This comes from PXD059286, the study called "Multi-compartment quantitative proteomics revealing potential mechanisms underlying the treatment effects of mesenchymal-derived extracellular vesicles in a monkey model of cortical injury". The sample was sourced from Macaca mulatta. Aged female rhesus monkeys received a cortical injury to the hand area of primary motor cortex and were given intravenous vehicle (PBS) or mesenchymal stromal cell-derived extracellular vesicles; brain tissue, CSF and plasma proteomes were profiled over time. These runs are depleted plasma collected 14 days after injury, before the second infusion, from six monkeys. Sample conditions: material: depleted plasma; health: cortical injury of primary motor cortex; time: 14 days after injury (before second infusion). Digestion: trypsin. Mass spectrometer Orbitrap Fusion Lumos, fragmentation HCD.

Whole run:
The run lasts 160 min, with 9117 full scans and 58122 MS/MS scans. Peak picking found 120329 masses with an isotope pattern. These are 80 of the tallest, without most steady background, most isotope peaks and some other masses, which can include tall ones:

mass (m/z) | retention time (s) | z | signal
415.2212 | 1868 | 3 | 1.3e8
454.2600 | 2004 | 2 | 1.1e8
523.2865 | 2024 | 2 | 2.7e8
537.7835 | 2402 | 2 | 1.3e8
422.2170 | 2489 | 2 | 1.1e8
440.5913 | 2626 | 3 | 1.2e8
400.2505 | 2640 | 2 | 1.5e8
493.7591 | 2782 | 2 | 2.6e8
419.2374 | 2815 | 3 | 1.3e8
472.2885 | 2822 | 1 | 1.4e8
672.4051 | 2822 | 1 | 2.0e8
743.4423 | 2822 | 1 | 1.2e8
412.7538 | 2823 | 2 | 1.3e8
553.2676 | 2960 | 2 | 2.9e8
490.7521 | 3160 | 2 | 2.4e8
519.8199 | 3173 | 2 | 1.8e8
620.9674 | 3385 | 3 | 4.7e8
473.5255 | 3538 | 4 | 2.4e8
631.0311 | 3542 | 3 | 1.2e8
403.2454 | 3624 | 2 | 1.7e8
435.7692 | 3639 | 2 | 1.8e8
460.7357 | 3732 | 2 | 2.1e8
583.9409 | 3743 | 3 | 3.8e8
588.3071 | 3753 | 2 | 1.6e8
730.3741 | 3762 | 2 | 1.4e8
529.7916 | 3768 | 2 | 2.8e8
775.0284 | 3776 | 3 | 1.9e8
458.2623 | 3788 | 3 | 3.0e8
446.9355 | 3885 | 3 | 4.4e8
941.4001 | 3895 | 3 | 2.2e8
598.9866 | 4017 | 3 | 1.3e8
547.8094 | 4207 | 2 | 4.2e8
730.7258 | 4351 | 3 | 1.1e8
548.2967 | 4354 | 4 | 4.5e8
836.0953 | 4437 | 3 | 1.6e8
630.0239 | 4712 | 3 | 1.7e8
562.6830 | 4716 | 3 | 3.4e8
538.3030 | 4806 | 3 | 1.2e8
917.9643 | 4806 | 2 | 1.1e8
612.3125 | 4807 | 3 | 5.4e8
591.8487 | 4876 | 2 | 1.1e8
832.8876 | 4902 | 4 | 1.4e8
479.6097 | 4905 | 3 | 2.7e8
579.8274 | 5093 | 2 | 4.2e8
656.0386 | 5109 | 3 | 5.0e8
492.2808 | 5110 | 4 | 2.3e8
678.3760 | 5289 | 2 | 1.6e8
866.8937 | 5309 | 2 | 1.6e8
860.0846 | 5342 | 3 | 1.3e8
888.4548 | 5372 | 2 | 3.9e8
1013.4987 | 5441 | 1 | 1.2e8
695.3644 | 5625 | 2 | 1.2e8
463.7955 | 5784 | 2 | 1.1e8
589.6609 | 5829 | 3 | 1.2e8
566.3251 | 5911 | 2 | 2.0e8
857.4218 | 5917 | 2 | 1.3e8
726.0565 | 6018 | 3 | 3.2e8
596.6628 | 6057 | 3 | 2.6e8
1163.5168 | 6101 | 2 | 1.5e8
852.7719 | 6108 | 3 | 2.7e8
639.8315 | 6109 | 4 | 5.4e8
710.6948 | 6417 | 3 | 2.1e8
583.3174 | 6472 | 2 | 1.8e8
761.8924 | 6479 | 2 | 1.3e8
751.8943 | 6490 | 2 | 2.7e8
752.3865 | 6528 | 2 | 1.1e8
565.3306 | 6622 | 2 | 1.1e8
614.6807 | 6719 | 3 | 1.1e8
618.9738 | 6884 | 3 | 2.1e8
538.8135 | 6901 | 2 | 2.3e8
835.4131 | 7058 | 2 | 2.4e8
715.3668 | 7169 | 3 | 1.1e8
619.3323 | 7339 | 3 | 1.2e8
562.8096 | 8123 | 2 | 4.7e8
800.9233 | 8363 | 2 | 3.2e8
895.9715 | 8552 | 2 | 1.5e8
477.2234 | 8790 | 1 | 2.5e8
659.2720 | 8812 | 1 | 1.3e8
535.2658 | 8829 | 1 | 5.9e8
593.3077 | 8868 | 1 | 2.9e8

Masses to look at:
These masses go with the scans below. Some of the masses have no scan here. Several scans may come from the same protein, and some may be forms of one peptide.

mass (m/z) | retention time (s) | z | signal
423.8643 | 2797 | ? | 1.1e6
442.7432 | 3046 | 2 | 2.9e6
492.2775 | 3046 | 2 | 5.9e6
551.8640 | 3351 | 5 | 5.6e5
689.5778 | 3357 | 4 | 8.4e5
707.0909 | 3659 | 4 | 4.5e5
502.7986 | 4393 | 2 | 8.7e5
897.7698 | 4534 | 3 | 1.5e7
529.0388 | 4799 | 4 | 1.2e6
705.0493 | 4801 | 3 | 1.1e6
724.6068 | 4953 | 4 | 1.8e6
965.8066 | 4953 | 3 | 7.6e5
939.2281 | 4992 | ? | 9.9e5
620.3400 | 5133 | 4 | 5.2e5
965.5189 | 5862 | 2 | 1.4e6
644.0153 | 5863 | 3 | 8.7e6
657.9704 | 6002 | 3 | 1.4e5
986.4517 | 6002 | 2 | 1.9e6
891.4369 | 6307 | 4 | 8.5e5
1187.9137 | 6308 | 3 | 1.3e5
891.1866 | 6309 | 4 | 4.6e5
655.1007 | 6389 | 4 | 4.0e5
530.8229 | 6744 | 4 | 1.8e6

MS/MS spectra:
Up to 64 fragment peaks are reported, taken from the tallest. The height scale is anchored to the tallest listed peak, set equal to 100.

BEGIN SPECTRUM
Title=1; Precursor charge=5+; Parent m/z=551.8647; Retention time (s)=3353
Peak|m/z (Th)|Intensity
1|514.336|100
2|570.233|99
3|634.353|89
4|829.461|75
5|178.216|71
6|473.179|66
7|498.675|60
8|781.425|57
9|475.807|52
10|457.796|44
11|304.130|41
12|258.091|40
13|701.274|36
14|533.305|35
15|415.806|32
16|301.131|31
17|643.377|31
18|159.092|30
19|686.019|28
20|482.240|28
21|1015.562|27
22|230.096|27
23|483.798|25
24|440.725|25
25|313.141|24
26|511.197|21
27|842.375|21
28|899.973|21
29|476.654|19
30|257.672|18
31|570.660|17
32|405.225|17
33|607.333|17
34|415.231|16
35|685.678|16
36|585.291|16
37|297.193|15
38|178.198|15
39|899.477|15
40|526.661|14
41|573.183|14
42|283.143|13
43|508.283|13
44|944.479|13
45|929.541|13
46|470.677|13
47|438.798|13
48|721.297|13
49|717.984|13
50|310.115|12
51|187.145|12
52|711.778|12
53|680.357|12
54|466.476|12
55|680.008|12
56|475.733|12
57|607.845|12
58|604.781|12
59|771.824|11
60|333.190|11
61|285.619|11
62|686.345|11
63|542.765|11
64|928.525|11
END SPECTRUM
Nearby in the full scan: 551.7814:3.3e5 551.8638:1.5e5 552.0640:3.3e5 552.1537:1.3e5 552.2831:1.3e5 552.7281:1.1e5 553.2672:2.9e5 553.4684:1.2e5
Interpretation: YHGDPMPC[Carbamidomethyl]PKEETPTSVWEPAKAK
Confidence in the match: 0.99
From: Complement C1s subcomponent (C1S, H9FZ52)
Identified fragments: [(514.336, "y(5)"), (570.233, "b(5)"), (829.461, "y(7)"), (473.179, "b(4)"), (701.274, "b(6)"), (301.131, "b(2)"), (643.377, "y(6)"), (159.092, "imm W"), (686.019, "y(18) 3+ isotope"), (1015.562, "y(9)"), (899.973, "y(16) 2+ isotope"), (257.672, "y(5) 2+"), (405.225, "y(11) 3+"), (607.333, "y(11) 2+"), (415.231, "y(7) 2+"), (685.678, "y(18) 3+"), (585.291, "internal PKEET"), (297.193, "internal PAK"), (899.477, "y(16) 2+"), (508.283, "y(9) 2+"), (470.677, "b(8)-H2O 2+"), (721.297, "b(12) 2+"), (310.115, "internal HGD"), (771.824, "b(13) 2+"), (285.619, "b(5) 2+"), (928.525, "y(8)")]

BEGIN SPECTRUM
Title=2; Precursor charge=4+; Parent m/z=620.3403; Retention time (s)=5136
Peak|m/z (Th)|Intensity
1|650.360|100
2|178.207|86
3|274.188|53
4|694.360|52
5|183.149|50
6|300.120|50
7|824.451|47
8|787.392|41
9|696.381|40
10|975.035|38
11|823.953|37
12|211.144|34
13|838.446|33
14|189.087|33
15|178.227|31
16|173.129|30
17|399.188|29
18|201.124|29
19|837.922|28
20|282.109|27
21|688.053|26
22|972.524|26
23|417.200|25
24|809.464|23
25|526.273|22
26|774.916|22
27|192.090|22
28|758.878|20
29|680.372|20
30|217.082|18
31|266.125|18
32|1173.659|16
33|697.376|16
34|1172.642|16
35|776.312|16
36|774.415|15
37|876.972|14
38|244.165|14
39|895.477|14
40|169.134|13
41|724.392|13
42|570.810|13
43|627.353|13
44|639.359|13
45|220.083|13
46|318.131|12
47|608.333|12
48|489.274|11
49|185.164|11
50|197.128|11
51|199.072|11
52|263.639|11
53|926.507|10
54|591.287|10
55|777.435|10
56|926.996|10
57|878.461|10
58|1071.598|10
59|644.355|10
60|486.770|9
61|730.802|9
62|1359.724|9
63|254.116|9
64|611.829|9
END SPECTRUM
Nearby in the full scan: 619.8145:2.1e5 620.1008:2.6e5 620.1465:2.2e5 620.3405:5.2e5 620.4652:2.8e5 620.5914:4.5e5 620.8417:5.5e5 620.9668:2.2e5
Interpretation: DTTVIPVSKEHVTVYLGLHDVR
Confidence in the match: 0.99
From: Mannan-binding lectin serine protease 1 (MASP1, F7HR39)
Identified fragments: [(650.360, "y(17) 3+"), (274.188, "y(2)"), (183.149, "internal IP-CO"), (300.120, "b(3)-H2O"), (824.451, "y(14)-H2O 2+"), (696.381, "y(6)"), (975.035, "y(17) 2+"), (211.144, "internal IP"), (189.087, "a(2)"), (173.129, "internal TV-CO"), (399.188, "b(4)-H2O"), (201.124, "internal TV"), (688.053, "y(18) 3+"), (972.524, "y(8)"), (417.200, "b(4)"), (809.464, "y(7)"), (526.273, "y(4)"), (217.082, "b(2)"), (1173.659, "y(21)-NH3 2+"), (697.376, "b(19) 3+"), (1172.642, "y(10)"), (876.972, "y(15) 2+"), (169.134, "internal PV-CO"), (627.353, "y(11)-H2O 2+"), (639.359, "y(5)"), (318.131, "b(3)"), (197.128, "internal PV"), (199.072, "b(2)-H2O"), (263.639, "y(4) 2+"), (926.507, "y(16) 2+"), (1071.598, "y(9)"), (486.770, "y(8) 2+")]

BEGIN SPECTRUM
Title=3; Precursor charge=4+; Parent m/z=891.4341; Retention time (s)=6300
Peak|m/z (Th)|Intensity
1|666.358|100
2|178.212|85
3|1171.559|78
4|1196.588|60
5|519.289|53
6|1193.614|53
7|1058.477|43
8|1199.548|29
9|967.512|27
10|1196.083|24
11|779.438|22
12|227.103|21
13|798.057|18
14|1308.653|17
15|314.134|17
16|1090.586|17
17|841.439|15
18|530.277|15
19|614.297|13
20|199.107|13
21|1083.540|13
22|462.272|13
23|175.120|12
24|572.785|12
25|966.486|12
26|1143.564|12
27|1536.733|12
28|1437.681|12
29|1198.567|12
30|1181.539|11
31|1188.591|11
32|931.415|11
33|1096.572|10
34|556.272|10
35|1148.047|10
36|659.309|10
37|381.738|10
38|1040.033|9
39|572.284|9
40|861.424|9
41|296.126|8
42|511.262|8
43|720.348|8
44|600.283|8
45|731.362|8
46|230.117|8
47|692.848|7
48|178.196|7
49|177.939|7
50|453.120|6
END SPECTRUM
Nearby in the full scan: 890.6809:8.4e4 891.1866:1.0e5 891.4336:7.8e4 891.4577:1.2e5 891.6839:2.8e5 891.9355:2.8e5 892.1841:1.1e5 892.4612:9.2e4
Interpretation: LKC[Carbamidomethyl]QPVDC[Carbamidomethyl]GIPESIEN[Deamidated]GKVEDPESTLFGSVTR
Confidence in the match: 0.90
From: Complement C1s subcomponent (C1S, H9FZ52)
Identified fragments: [(666.358, "y(6)"), (1171.559, "b(10)"), (1196.588, "y(22) 2+"), (519.289, "y(5)"), (1193.614, "y(11)"), (1058.477, "b(9)"), (967.512, "y(9)"), (779.438, "y(7)"), (227.103, "internal PE"), (798.057, "y(22) 3+"), (1308.653, "y(12)"), (314.134, "internal PES"), (841.439, "b(7)"), (530.277, "b(4)"), (199.107, "internal PE-CO"), (1083.540, "y(20) 2+"), (462.272, "y(4)"), (175.120, "y(1)"), (1143.564, "a(10)"), (1536.733, "y(14)"), (1437.681, "y(13)"), (1096.572, "y(10)"), (1148.047, "y(21) 2+"), (1040.033, "y(19) 2+"), (861.424, "y(16) 2+"), (296.126, "internal PES-H2O")]

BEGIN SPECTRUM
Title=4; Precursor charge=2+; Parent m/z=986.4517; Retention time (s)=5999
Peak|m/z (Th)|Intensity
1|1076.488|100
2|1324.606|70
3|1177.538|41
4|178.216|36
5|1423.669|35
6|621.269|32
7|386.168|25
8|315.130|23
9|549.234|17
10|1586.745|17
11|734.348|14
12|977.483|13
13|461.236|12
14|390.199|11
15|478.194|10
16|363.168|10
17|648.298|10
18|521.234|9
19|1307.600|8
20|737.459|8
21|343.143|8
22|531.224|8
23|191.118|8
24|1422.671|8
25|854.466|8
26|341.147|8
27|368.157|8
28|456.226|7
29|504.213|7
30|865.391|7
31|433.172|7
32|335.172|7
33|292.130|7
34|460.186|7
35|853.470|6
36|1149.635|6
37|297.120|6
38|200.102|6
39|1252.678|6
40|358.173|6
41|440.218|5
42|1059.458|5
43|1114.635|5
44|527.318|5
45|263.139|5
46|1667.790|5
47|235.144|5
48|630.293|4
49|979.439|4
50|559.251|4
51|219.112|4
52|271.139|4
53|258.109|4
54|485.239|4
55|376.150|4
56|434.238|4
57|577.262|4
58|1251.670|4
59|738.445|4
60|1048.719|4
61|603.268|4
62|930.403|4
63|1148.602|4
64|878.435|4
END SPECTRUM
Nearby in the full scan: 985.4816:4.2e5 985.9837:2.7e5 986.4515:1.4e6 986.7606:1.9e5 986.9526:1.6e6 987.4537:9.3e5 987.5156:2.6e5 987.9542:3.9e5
Interpretation: ADAGAYVFTPNMIC[Carbamidomethyl]AGGEK
Confidence in the match: 0.99
From: Complement C1s subcomponent (C1S, H9FZ52)
Identified fragments: [(1076.488, "y(10)"), (1324.606, "y(12)"), (1177.538, "y(11)"), (1423.669, "y(13)"), (621.269, "y(6)"), (386.168, "b(5)"), (315.130, "b(4)"), (549.234, "b(6)"), (1586.745, "y(14)"), (734.348, "y(7)"), (461.236, "y(5)"), (390.199, "y(4)"), (363.168, "internal AGAY"), (648.298, "b(7)"), (521.234, "a(6)"), (343.143, "internal PNM"), (531.224, "b(6)-H2O"), (368.157, "b(5)-H2O"), (456.226, "internal PNMI"), (865.391, "y(8)"), (292.130, "internal GAY"), (297.120, "b(4)-H2O"), (200.102, "internal AGA"), (358.173, "a(5)"), (1059.458, "y(10)-NH3"), (263.139, "internal YV"), (235.144, "internal YV-CO"), (630.293, "b(7)-H2O"), (979.439, "y(9)"), (258.109, "b(3)")]

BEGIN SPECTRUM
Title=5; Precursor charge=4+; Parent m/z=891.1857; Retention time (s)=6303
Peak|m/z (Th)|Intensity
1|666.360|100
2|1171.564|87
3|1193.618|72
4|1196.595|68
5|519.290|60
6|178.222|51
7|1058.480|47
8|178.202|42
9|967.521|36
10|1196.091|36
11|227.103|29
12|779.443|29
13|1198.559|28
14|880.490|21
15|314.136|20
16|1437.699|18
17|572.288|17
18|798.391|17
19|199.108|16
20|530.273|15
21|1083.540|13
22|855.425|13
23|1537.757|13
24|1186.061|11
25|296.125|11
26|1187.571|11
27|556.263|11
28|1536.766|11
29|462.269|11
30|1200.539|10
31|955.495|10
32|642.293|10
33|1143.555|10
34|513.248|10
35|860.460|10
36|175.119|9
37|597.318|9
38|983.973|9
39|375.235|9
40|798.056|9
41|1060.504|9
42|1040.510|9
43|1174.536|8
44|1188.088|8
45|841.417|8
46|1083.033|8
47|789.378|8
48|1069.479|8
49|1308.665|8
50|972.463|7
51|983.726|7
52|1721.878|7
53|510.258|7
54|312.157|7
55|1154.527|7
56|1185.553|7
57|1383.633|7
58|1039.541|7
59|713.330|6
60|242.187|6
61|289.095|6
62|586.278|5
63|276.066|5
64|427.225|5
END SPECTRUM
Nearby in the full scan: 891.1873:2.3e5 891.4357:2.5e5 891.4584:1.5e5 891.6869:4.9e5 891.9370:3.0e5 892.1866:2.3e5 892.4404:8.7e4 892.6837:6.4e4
Against scan 3, this peptide measures about 0.99 Da lighter. The peaks in common include that scan's y(4), y(5), y(6), y(7), y(9), y(11), y(13) and y(14). Moved by the same mass, divided by the ion's charge: that scan's y(20) 2+ to 1083.033, y(22) 2+ to 1196.091.
Interpretation: LKC[Carbamidomethyl]QPVDC[Carbamidomethyl]GIPESIENGKVEDPESTLFGSVTR
Confidence in the match: 0.99
From: Complement C1s subcomponent (C1S, H9FZ52)
Identified fragments: [(666.360, "y(6)"), (1171.564, "b(10)"), (1193.618, "y(11)"), (1196.595, "y(22) 2+ isotope"), (519.290, "y(5)"), (1058.480, "b(9)"), (967.521, "y(9)"), (1196.091, "y(22) 2+"), (227.103, "internal PE"), (779.443, "y(7)"), (880.490, "y(8)"), (314.136, "internal PES"), (1437.699, "y(13)"), (199.108, "internal PE-CO"), (530.273, "b(4)"), (1083.540, "y(20) 2+ isotope"), (1537.757, "y(14) isotope"), (296.125, "internal PES-H2O"), (1187.571, "y(22)-NH3 2+"), (556.263, "internal PESIE"), (1536.766, "y(14)"), (462.269, "y(4)"), (642.293, "internal PVDC[Carbamidomethyl]GI"), (513.248, "b(4)-NH3"), (175.119, "y(1)"), (597.318, "y(11) 2+"), (375.235, "y(3)"), (841.417, "b(7)"), (1083.033, "y(20) 2+"), (1721.878, "y(16)"), (312.157, "internal PVD"), (1154.527, "b(10)-NH3"), (1383.633, "b(25)-NH3 2+"), (242.187, "b(2)"), (289.095, "internal C[Carbamidomethyl]Q"), (586.278, "b(10) 2+"), (276.066, "internal DC[Carbamidomethyl]")]

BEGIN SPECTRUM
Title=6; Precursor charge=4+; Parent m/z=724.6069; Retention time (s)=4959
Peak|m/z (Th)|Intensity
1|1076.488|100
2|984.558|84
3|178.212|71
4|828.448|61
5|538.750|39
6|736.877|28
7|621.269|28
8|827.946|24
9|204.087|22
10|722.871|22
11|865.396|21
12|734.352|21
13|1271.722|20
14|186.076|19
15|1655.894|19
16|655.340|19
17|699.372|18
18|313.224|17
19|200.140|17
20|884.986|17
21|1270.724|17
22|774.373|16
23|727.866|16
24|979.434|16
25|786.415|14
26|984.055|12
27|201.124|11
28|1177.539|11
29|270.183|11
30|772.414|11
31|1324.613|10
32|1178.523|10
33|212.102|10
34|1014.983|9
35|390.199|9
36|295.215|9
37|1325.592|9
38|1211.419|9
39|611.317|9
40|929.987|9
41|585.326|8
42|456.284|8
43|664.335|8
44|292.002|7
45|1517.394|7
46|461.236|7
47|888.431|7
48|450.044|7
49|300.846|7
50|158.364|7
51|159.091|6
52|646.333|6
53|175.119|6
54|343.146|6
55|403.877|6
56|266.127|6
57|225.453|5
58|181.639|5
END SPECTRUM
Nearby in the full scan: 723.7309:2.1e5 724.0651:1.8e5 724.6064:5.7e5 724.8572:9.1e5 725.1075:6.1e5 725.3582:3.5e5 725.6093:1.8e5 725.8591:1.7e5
Against scan 4, the neutral mass is about 923.51 Da heavier. The peaks in common include scan 4's y(5), y(6), y(7), y(8), y(9), y(10), y(11) and y(12).
Interpretation: EVKVENPKADAGAYVFTPNMIC[Carbamidomethyl]AGGEK
Confidence in the match: 0.99
From: Complement C1s subcomponent (C1S, H9FZ52)
Identified fragments: [(1076.488, "y(10)"), (538.750, "y(10) 2+"), (736.877, "b(14) 2+"), (621.269, "y(6)"), (865.396, "y(8)"), (734.352, "y(7)"), (655.340, "b(13) 2+"), (699.372, "b(6)"), (727.866, "b(14)-H2O 2+"), (979.434, "y(9)"), (786.415, "b(15) 2+"), (201.124, "a(2)"), (1177.539, "y(11)"), (1324.613, "y(12)"), (390.199, "y(4)"), (611.317, "b(12)-NH3 2+"), (585.326, "b(5)"), (456.284, "b(4)"), (461.236, "y(5)"), (646.333, "b(13)-H2O 2+"), (343.146, "internal PNM")]

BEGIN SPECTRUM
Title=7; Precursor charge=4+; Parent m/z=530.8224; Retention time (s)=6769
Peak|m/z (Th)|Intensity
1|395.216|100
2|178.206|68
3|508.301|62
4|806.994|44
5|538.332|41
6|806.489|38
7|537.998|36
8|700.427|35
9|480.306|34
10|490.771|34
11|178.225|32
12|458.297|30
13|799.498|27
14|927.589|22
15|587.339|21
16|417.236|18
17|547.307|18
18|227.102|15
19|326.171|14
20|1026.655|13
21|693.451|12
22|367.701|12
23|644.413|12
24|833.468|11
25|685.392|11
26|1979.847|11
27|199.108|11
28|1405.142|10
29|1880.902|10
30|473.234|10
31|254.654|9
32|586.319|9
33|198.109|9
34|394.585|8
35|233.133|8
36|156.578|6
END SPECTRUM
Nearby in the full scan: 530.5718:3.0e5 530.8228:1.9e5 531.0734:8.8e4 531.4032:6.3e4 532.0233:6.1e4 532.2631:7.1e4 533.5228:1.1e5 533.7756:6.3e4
Interpretation: unknown
A peptide near this m/z would explain some peaks: RTHLPEVFLVKVLEPTLK (4+, m/z 530.57): b(3) 395.216, y(4) 458.297, b(4) 508.301, y(5) 587.339, y(6) 700.427, b(7) 833.468, y(8) 927.589, y(9) 1026.655

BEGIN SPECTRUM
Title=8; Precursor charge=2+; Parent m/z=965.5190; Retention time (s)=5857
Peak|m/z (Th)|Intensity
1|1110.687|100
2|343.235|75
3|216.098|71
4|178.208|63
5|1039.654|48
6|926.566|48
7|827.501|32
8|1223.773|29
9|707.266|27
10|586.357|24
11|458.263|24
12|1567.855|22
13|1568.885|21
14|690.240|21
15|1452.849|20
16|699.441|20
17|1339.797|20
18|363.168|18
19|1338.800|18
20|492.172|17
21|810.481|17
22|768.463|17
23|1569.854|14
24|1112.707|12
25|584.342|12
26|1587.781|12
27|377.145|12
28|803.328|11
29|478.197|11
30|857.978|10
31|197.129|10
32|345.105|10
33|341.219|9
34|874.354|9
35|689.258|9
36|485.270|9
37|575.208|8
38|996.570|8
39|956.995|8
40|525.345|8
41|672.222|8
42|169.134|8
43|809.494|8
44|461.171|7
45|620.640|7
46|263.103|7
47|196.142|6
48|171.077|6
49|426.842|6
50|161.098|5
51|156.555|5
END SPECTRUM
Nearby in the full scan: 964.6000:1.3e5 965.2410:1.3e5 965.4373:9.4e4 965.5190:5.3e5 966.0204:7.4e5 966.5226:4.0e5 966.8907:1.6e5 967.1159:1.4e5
Interpretation: TNFDNDIALVQLKDPVK
Confidence in the match: 0.99
From: Complement C1s subcomponent (C1S, H9FZ52)
Identified fragments: [(1110.687, "y(10)"), (343.235, "y(3)"), (216.098, "b(2)"), (1039.654, "y(9)"), (926.566, "y(8)"), (827.501, "y(7)"), (1223.773, "y(11)"), (707.266, "b(6)"), (586.357, "y(5)"), (458.263, "y(4)"), (1567.855, "y(14)"), (690.240, "b(6)-NH3"), (1452.849, "y(13)"), (699.441, "y(6)"), (1339.797, "y(12) isotope"), (363.168, "b(3)"), (1338.800, "y(12)"), (492.172, "internal FDND"), (810.481, "y(7)-NH3"), (377.145, "internal NFD"), (803.328, "b(7)-NH3"), (478.197, "b(4)"), (857.978, "y(15) 2+"), (197.129, "internal PV"), (345.105, "internal DND"), (341.219, "internal LVQ"), (874.354, "b(8)-NH3"), (689.258, "b(6)-H2O"), (485.270, "internal QLKD"), (575.208, "b(5)-NH3"), (956.995, "parent-NH3 2+"), (169.134, "internal PV-CO"), (809.494, "y(7)-H2O"), (461.171, "b(4)-NH3"), (263.103, "internal FD")]

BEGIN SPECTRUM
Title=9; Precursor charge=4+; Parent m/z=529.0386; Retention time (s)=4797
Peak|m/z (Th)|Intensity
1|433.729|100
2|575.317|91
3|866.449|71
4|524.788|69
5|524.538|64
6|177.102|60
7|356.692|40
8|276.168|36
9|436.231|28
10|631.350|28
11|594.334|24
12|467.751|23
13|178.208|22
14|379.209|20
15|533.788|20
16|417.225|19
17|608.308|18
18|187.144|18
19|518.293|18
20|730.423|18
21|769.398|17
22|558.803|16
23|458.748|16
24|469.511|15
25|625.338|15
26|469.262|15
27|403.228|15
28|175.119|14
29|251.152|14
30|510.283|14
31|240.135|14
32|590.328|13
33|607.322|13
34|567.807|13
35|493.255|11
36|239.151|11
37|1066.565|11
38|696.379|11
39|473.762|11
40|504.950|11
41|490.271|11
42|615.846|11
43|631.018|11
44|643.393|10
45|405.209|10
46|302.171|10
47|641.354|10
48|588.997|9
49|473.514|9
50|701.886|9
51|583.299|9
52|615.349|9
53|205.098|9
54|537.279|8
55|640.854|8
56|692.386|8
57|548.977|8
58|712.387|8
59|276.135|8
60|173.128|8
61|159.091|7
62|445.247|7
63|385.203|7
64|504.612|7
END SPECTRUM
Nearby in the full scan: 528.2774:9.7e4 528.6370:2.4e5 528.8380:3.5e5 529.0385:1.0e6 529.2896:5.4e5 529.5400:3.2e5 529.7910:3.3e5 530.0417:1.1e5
Interpretation: GFQHLLHTISLPGHGLETR
Confidence in the match: 0.99
From: Serpin family A member 4 (SERPINA4, A0A5F7ZU91)
Identified fragments: [(433.729, "y(8) 2+"), (575.317, "y(5)"), (866.449, "y(8)"), (524.788, "parent-NH3 4+"), (524.538, "parent-H2O 4+"), (177.102, "a(2)"), (356.692, "y(6) 2+"), (276.168, "y(2)"), (594.334, "y(16) 3+"), (467.751, "b(8) 2+"), (379.209, "internal QHL"), (533.788, "y(10) 2+"), (417.225, "b(7) 2+"), (518.293, "y(4)"), (769.398, "y(7)"), (558.803, "b(10)-H2O 2+"), (458.748, "b(8)-H2O 2+"), (175.119, "y(1)"), (251.152, "internal HL"), (590.328, "y(11) 2+"), (567.807, "b(10) 2+"), (1066.565, "y(10)"), (696.379, "b(6)"), (490.271, "y(9) 2+"), (615.846, "b(11)-H2O 2+ isotope"), (405.209, "y(3)"), (302.171, "internal TIS"), (641.354, "y(12) 2+ isotope"), (583.299, "b(5)"), (615.349, "b(11)-H2O 2+"), (205.098, "b(2)"), (640.854, "y(12) 2+"), (692.386, "b(13)-H2O 2+"), (276.135, "internal FQ"), (385.203, "y(7) 2+")]

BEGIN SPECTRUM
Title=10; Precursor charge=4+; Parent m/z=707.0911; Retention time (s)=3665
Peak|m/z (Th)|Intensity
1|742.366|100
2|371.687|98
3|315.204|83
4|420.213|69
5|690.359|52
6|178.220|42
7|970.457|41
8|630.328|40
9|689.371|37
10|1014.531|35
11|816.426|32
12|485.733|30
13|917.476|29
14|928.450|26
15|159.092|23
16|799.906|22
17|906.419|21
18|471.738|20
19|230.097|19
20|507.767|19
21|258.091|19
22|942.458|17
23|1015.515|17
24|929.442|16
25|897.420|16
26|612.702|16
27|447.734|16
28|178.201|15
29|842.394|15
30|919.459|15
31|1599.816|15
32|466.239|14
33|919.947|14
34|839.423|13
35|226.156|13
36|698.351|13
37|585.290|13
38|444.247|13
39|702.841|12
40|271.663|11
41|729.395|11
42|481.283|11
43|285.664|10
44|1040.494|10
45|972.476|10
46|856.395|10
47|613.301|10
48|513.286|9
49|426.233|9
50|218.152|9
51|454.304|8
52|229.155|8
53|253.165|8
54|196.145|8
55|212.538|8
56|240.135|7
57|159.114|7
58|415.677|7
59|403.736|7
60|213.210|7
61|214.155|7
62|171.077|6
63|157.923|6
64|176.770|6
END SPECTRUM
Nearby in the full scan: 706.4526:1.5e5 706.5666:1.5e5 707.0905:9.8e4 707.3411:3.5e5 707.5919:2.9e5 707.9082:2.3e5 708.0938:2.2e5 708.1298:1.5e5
Interpretation: LRYHGDPMPC[Carbamidomethyl]PKEETPTSVWEPAK
Confidence in the match: 0.99
From: Complement C1s subcomponent (C1S, H9FZ52)
Identified fragments: [(742.366, "b(6)"), (371.687, "b(6) 2+"), (315.204, "y(3)"), (420.213, "b(7) 2+"), (970.457, "b(8)"), (630.328, "y(5)"), (1014.531, "y(9)"), (816.426, "y(7)"), (485.733, "b(8) 2+"), (917.476, "y(8)"), (928.450, "y(16) 2+"), (159.092, "imm W"), (799.906, "y(14) 2+"), (906.419, "b(15) 2+"), (230.097, "internal PC[Carbamidomethyl]-CO"), (507.767, "y(9) 2+"), (258.091, "internal PC[Carbamidomethyl]"), (942.458, "parent 3+"), (897.420, "b(15)-H2O 2+"), (919.947, "y(16)-NH3 2+"), (839.423, "b(7)"), (226.156, "internal PK"), (585.290, "internal PKEET"), (444.247, "y(4)"), (702.841, "parent-NH3 4+"), (729.395, "y(6)"), (285.664, "b(4) 2+"), (613.301, "y(5)-NH3"), (426.233, "y(4)-H2O"), (218.152, "y(2)"), (253.165, "b(2)-NH3")]

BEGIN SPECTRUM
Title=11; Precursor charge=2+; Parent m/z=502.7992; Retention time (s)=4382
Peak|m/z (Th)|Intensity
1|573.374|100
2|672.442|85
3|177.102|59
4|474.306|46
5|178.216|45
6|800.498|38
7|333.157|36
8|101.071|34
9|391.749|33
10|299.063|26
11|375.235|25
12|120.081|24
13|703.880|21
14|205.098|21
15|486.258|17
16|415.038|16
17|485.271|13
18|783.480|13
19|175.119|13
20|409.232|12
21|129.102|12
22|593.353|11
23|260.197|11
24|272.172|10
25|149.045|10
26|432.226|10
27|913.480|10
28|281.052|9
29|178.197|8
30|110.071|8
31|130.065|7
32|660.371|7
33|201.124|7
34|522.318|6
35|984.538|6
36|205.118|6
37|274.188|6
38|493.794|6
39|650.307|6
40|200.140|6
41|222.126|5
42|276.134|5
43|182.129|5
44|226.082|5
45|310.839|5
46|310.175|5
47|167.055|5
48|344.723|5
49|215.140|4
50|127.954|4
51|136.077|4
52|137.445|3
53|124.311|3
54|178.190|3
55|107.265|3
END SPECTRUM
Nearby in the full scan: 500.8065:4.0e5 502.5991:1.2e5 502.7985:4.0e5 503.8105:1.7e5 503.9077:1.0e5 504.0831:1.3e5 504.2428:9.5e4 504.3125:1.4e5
Interpretation: GFQVVVTVR
Confidence in the match: 0.99
From: Complement C1s subcomponent (C1S, H9FZ52)
Identified fragments: [(573.374, "y(5)"), (672.442, "y(6)"), (177.102, "a(2)"), (474.306, "y(4)"), (800.498, "y(7)"), (333.157, "b(3)"), (101.071, "imm Q"), (391.749, "y(7)-H2O 2+"), (375.235, "y(3)"), (120.081, "imm F"), (205.098, "b(2)"), (783.480, "y(7)-NH3"), (175.119, "y(1)"), (432.226, "b(4)"), (201.124, "internal VT"), (274.188, "y(2)"), (493.794, "parent-H2O 2+"), (276.134, "internal FQ")]

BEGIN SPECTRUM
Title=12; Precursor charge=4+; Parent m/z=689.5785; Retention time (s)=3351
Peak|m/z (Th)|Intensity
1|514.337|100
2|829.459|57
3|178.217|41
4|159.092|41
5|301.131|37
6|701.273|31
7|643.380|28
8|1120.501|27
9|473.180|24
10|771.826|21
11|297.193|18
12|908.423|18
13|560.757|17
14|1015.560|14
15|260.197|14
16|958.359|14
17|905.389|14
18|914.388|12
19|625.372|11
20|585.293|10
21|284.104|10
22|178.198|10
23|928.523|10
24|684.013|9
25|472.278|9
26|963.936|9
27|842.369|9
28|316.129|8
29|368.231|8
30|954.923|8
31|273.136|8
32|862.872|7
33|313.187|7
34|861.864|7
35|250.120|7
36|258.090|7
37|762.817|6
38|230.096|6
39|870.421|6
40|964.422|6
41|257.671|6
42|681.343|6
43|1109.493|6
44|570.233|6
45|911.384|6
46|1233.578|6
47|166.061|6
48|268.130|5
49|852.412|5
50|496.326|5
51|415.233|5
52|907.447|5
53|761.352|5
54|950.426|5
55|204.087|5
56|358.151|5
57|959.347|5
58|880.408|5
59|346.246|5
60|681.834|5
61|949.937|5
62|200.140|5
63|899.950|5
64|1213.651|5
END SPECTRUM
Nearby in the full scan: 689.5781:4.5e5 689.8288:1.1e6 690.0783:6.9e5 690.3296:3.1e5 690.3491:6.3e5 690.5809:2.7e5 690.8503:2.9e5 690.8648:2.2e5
Same neutral mass as scan 1, in a different charge state and at about the same time. The peaks in common include that scan's b(13) 2+, y(5), y(5) 2+, y(6), y(7), y(7) 2+, y(8) and y(9).
Interpretation: YHGDPMPC[Carbamidomethyl]PKEETPTSVWEPAKAK
Confidence in the match: 0.99
From: Complement C1s subcomponent (C1S, H9FZ52)
Identified fragments: [(514.337, "y(5)"), (829.459, "y(7)"), (159.092, "imm W"), (301.131, "b(2)"), (701.273, "b(6)"), (643.380, "y(6)"), (473.180, "b(4)"), (771.826, "b(13) 2+"), (297.193, "internal PAK"), (1015.560, "y(9)"), (958.359, "b(8)"), (905.389, "b(16)-H2O 2+"), (914.388, "b(16) 2+"), (625.372, "y(6)-H2O"), (585.293, "internal PKEET"), (928.523, "y(8)"), (316.129, "internal WE"), (368.231, "internal PAKA"), (954.923, "b(17)-H2O 2+"), (273.136, "a(2)"), (313.187, "y(6)-H2O 2+"), (861.864, "b(15)-H2O 2+"), (258.090, "internal PC[Carbamidomethyl]"), (762.817, "b(13)-H2O 2+"), (230.096, "internal PC[Carbamidomethyl]-CO"), (257.671, "y(5) 2+"), (570.233, "b(5)"), (415.233, "y(7) 2+"), (358.151, "b(3)"), (346.246, "y(3)"), (200.140, "y(2)-H2O"), (1213.651, "y(11)")]

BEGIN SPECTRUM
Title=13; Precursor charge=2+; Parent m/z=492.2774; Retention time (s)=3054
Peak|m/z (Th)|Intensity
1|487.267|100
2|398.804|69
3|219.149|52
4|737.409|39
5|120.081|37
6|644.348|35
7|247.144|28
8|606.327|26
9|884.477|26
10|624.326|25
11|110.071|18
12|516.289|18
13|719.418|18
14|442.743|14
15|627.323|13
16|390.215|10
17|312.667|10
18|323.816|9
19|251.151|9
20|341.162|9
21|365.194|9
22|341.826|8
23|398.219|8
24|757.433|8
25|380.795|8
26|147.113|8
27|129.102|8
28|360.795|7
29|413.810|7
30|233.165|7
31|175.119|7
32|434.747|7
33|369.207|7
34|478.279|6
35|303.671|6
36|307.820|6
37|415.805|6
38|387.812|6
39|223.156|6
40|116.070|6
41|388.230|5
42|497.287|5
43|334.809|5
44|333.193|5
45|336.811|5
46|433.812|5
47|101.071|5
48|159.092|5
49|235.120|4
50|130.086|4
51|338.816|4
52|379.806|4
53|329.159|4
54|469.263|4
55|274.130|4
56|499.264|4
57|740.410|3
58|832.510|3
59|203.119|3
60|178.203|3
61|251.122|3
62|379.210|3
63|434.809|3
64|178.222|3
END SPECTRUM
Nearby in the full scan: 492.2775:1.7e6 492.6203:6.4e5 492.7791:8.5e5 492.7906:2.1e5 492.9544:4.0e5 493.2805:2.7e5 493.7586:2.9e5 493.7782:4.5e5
Interpretation: VFIHPGWK
Confidence in the match: 0.99
From: Complement C1s subcomponent (C1S, H9FZ52)
Identified fragments: [(487.267, "y(4)"), (219.149, "a(2)"), (737.409, "y(6)"), (120.081, "imm F"), (247.144, "b(2)"), (884.477, "y(7)"), (624.326, "y(5)"), (110.071, "imm H"), (442.743, "y(7) 2+"), (390.215, "y(3)"), (312.667, "y(5) 2+"), (251.151, "internal IH"), (341.162, "internal PGW"), (398.219, "internal FIH"), (147.113, "y(1)"), (129.102, "y(1)-H2O"), (369.207, "y(6) 2+"), (223.156, "internal IH-CO"), (497.287, "b(4)"), (333.193, "y(2)"), (159.092, "imm W"), (235.120, "internal HP"), (130.086, "y(1)-NH3")]
Likely co-fragmented peptide: VQHIQLLQQNVR (3+, m/z 492.62): y(1) 175.119, b(3) 365.194, y(3) 388.230, b(4) 478.279, y(4) 516.289, y(5) 644.348, b(6) 719.418, y(6) 757.433, b(7) 832.510

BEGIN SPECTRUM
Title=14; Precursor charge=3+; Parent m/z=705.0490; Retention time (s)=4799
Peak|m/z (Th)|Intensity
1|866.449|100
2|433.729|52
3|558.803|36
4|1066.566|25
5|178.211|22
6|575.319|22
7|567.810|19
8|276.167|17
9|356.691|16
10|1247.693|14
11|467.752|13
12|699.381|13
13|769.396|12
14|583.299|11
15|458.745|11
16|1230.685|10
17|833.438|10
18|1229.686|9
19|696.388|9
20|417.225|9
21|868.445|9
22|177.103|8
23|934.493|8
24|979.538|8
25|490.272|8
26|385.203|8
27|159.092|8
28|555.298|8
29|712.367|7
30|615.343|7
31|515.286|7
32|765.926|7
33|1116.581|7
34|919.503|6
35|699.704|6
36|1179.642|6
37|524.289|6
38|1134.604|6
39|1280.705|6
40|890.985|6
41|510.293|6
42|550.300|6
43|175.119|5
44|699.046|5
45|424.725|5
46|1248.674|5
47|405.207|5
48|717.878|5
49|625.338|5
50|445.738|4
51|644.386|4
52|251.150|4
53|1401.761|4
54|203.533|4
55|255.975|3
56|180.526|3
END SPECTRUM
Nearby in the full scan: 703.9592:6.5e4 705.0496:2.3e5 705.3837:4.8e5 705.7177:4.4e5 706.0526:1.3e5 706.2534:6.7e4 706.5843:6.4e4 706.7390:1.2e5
Same neutral mass as scan 9, at another charge and at about the same time. Shared peaks include that scan's y(5), y(6) 2+, y(7), y(7) 2+, y(8), y(8) 2+, y(9) 2+ and y(10).
Interpretation: GFQHLLHTISLPGHGLETR
Confidence in the match: 0.99
From: Serpin family A member 4 (SERPINA4, A0A5F7ZU91)
Identified fragments: [(866.449, "y(8)"), (433.729, "y(8) 2+"), (558.803, "b(10)-H2O 2+"), (1066.566, "y(10)"), (575.319, "y(5)"), (567.810, "b(10) 2+"), (276.167, "y(2)"), (356.691, "y(6) 2+"), (1247.693, "b(11)"), (467.752, "b(8) 2+"), (699.381, "parent-NH3 3+"), (769.396, "y(7)"), (583.299, "b(5)"), (458.745, "b(8)-H2O 2+"), (1230.685, "b(11)-NH3"), (833.438, "b(7)"), (1229.686, "b(11)-H2O"), (696.388, "b(6)"), (417.225, "b(7) 2+"), (177.103, "a(2)"), (934.493, "b(8)"), (979.538, "y(9)"), (490.272, "y(9) 2+"), (385.203, "y(7) 2+"), (712.367, "y(6)"), (615.343, "b(11)-H2O 2+"), (515.286, "b(9)-H2O 2+"), (765.926, "y(14) 2+"), (1116.581, "b(10)-H2O"), (919.503, "b(17) 2+"), (1179.642, "y(11)"), (524.289, "b(9) 2+"), (1134.604, "b(10)"), (1280.705, "y(12)"), (890.985, "y(16) 2+"), (175.119, "y(1)"), (699.046, "parent-H2O 3+"), (424.725, "y(8)-H2O 2+"), (405.207, "y(3)"), (251.150, "internal HL"), (1401.761, "b(13)")]

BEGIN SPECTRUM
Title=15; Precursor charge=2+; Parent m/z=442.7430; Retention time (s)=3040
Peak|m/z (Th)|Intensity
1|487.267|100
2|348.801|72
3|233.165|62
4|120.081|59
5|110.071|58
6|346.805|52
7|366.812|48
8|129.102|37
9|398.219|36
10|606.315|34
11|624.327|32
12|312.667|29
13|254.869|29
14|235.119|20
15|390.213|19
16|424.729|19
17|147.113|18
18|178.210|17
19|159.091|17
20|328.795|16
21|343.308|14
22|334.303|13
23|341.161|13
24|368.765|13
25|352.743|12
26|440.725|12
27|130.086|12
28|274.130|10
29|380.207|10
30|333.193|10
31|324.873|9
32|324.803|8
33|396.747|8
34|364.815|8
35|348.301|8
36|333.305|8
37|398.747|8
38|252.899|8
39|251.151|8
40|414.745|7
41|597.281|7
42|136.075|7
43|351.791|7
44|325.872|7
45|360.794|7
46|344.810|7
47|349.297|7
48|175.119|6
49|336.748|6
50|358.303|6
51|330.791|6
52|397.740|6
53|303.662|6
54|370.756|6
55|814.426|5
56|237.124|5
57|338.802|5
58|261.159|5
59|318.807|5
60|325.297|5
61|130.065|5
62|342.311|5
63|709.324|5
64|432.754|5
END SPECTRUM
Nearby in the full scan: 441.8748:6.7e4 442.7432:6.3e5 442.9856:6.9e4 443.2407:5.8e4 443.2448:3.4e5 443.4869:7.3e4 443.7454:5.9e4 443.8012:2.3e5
Relative to scan 13, the neutral mass is about 99.07 Da lighter. The two peak together, so the shorter may have broken off the longer in the ion source. Recurring here: scan 13's y(1), y(2), y(3), y(4), y(5) and y(5) 2+. Shifted by that mass: scan 13's b(4) to 398.219 (b(3) here).
Interpretation: FIHPGWK
Confidence in the match: 0.98
From: Complement C1s subcomponent (C1S, H9FZ52)
Identified fragments: [(487.267, "y(4)"), (233.165, "a(2)"), (120.081, "imm F"), (110.071, "imm H"), (129.102, "y(1)-H2O"), (398.219, "b(3)"), (624.327, "y(5)"), (312.667, "y(5) 2+"), (235.119, "internal HP"), (390.213, "y(3)"), (147.113, "y(1)"), (159.091, "imm W"), (341.161, "internal PGW"), (130.086, "y(1)-NH3"), (380.207, "b(3)-H2O"), (333.193, "y(2)"), (251.151, "internal IH"), (261.159, "b(2)")]

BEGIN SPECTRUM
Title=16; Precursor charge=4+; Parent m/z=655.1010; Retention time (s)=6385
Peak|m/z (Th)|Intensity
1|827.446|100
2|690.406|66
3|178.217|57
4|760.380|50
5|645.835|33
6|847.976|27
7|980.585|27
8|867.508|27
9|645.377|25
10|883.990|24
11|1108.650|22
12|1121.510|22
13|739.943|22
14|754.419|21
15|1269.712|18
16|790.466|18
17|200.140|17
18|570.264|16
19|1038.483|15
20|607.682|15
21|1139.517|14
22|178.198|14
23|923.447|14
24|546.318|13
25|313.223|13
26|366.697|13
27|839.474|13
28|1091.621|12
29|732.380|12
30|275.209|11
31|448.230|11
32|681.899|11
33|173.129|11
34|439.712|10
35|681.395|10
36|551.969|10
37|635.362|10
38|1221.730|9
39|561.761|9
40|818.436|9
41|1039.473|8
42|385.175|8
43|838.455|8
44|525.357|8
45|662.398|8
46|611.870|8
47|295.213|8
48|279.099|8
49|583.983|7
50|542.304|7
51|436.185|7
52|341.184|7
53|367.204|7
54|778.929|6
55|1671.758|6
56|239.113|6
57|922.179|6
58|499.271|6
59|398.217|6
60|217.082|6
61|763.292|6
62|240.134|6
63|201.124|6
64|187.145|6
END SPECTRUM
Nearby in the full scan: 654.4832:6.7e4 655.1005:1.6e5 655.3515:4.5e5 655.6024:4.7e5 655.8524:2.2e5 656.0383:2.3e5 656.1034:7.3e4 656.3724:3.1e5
Interpretation: not identified

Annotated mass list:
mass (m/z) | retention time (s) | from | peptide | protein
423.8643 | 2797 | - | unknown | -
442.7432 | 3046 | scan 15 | FIHPGWK | C1S
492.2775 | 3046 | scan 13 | VFIHPGWK | C1S
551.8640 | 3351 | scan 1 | YHGDPMPC[Carbamidomethyl]PKEETPTSVWEPAKAK | C1S
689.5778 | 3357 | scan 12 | YHGDPMPC[Carbamidomethyl]PKEETPTSVWEPAKAK | C1S
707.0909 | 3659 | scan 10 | LRYHGDPMPC[Carbamidomethyl]PKEETPTSVWEPAK | C1S
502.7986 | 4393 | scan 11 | GFQVVVTVR | C1S
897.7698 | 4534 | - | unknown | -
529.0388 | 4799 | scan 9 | GFQHLLHTISLPGHGLETR | SERPINA4
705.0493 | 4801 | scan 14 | GFQHLLHTISLPGHGLETR | SERPINA4
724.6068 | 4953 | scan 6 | EVKVENPKADAGAYVFTPNMIC[Carbamidomethyl]AGGEK | C1S
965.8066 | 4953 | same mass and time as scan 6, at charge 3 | EVKVENPKADAGAYVFTPNMIC[Carbamidomethyl]AGGEK | C1S
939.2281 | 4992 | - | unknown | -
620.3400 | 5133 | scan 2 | DTTVIPVSKEHVTVYLGLHDVR | MASP1
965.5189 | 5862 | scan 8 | TNFDNDIALVQLKDPVK | C1S
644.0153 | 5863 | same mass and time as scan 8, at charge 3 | TNFDNDIALVQLKDPVK | C1S
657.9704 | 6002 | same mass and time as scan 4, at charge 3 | ADAGAYVFTPNMIC[Carbamidomethyl]AGGEK | C1S
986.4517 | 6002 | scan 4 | ADAGAYVFTPNMIC[Carbamidomethyl]AGGEK | C1S
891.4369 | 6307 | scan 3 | LKC[Carbamidomethyl]QPVDC[Carbamidomethyl]GIPESIEN[Deamidated]GKVEDPESTLFGSVTR | C1S
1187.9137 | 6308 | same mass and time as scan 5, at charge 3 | LKC[Carbamidomethyl]QPVDC[Carbamidomethyl]GIPESIENGKVEDPESTLFGSVTR | C1S
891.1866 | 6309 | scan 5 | LKC[Carbamidomethyl]QPVDC[Carbamidomethyl]GIPESIENGKVEDPESTLFGSVTR | C1S
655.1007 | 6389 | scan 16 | unknown | -
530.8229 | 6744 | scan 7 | unknown | -

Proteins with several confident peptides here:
- Scans 1, 3, 4, 5, 6, 8, 10, 11, 12, 13 and 15: 9 peptides of Complement C1s subcomponent (C1S, H9FZ52). These scans cover residues 211-219, 285-310, 352-383, 508-515, 524-540 and 597-623 of its 688 residues.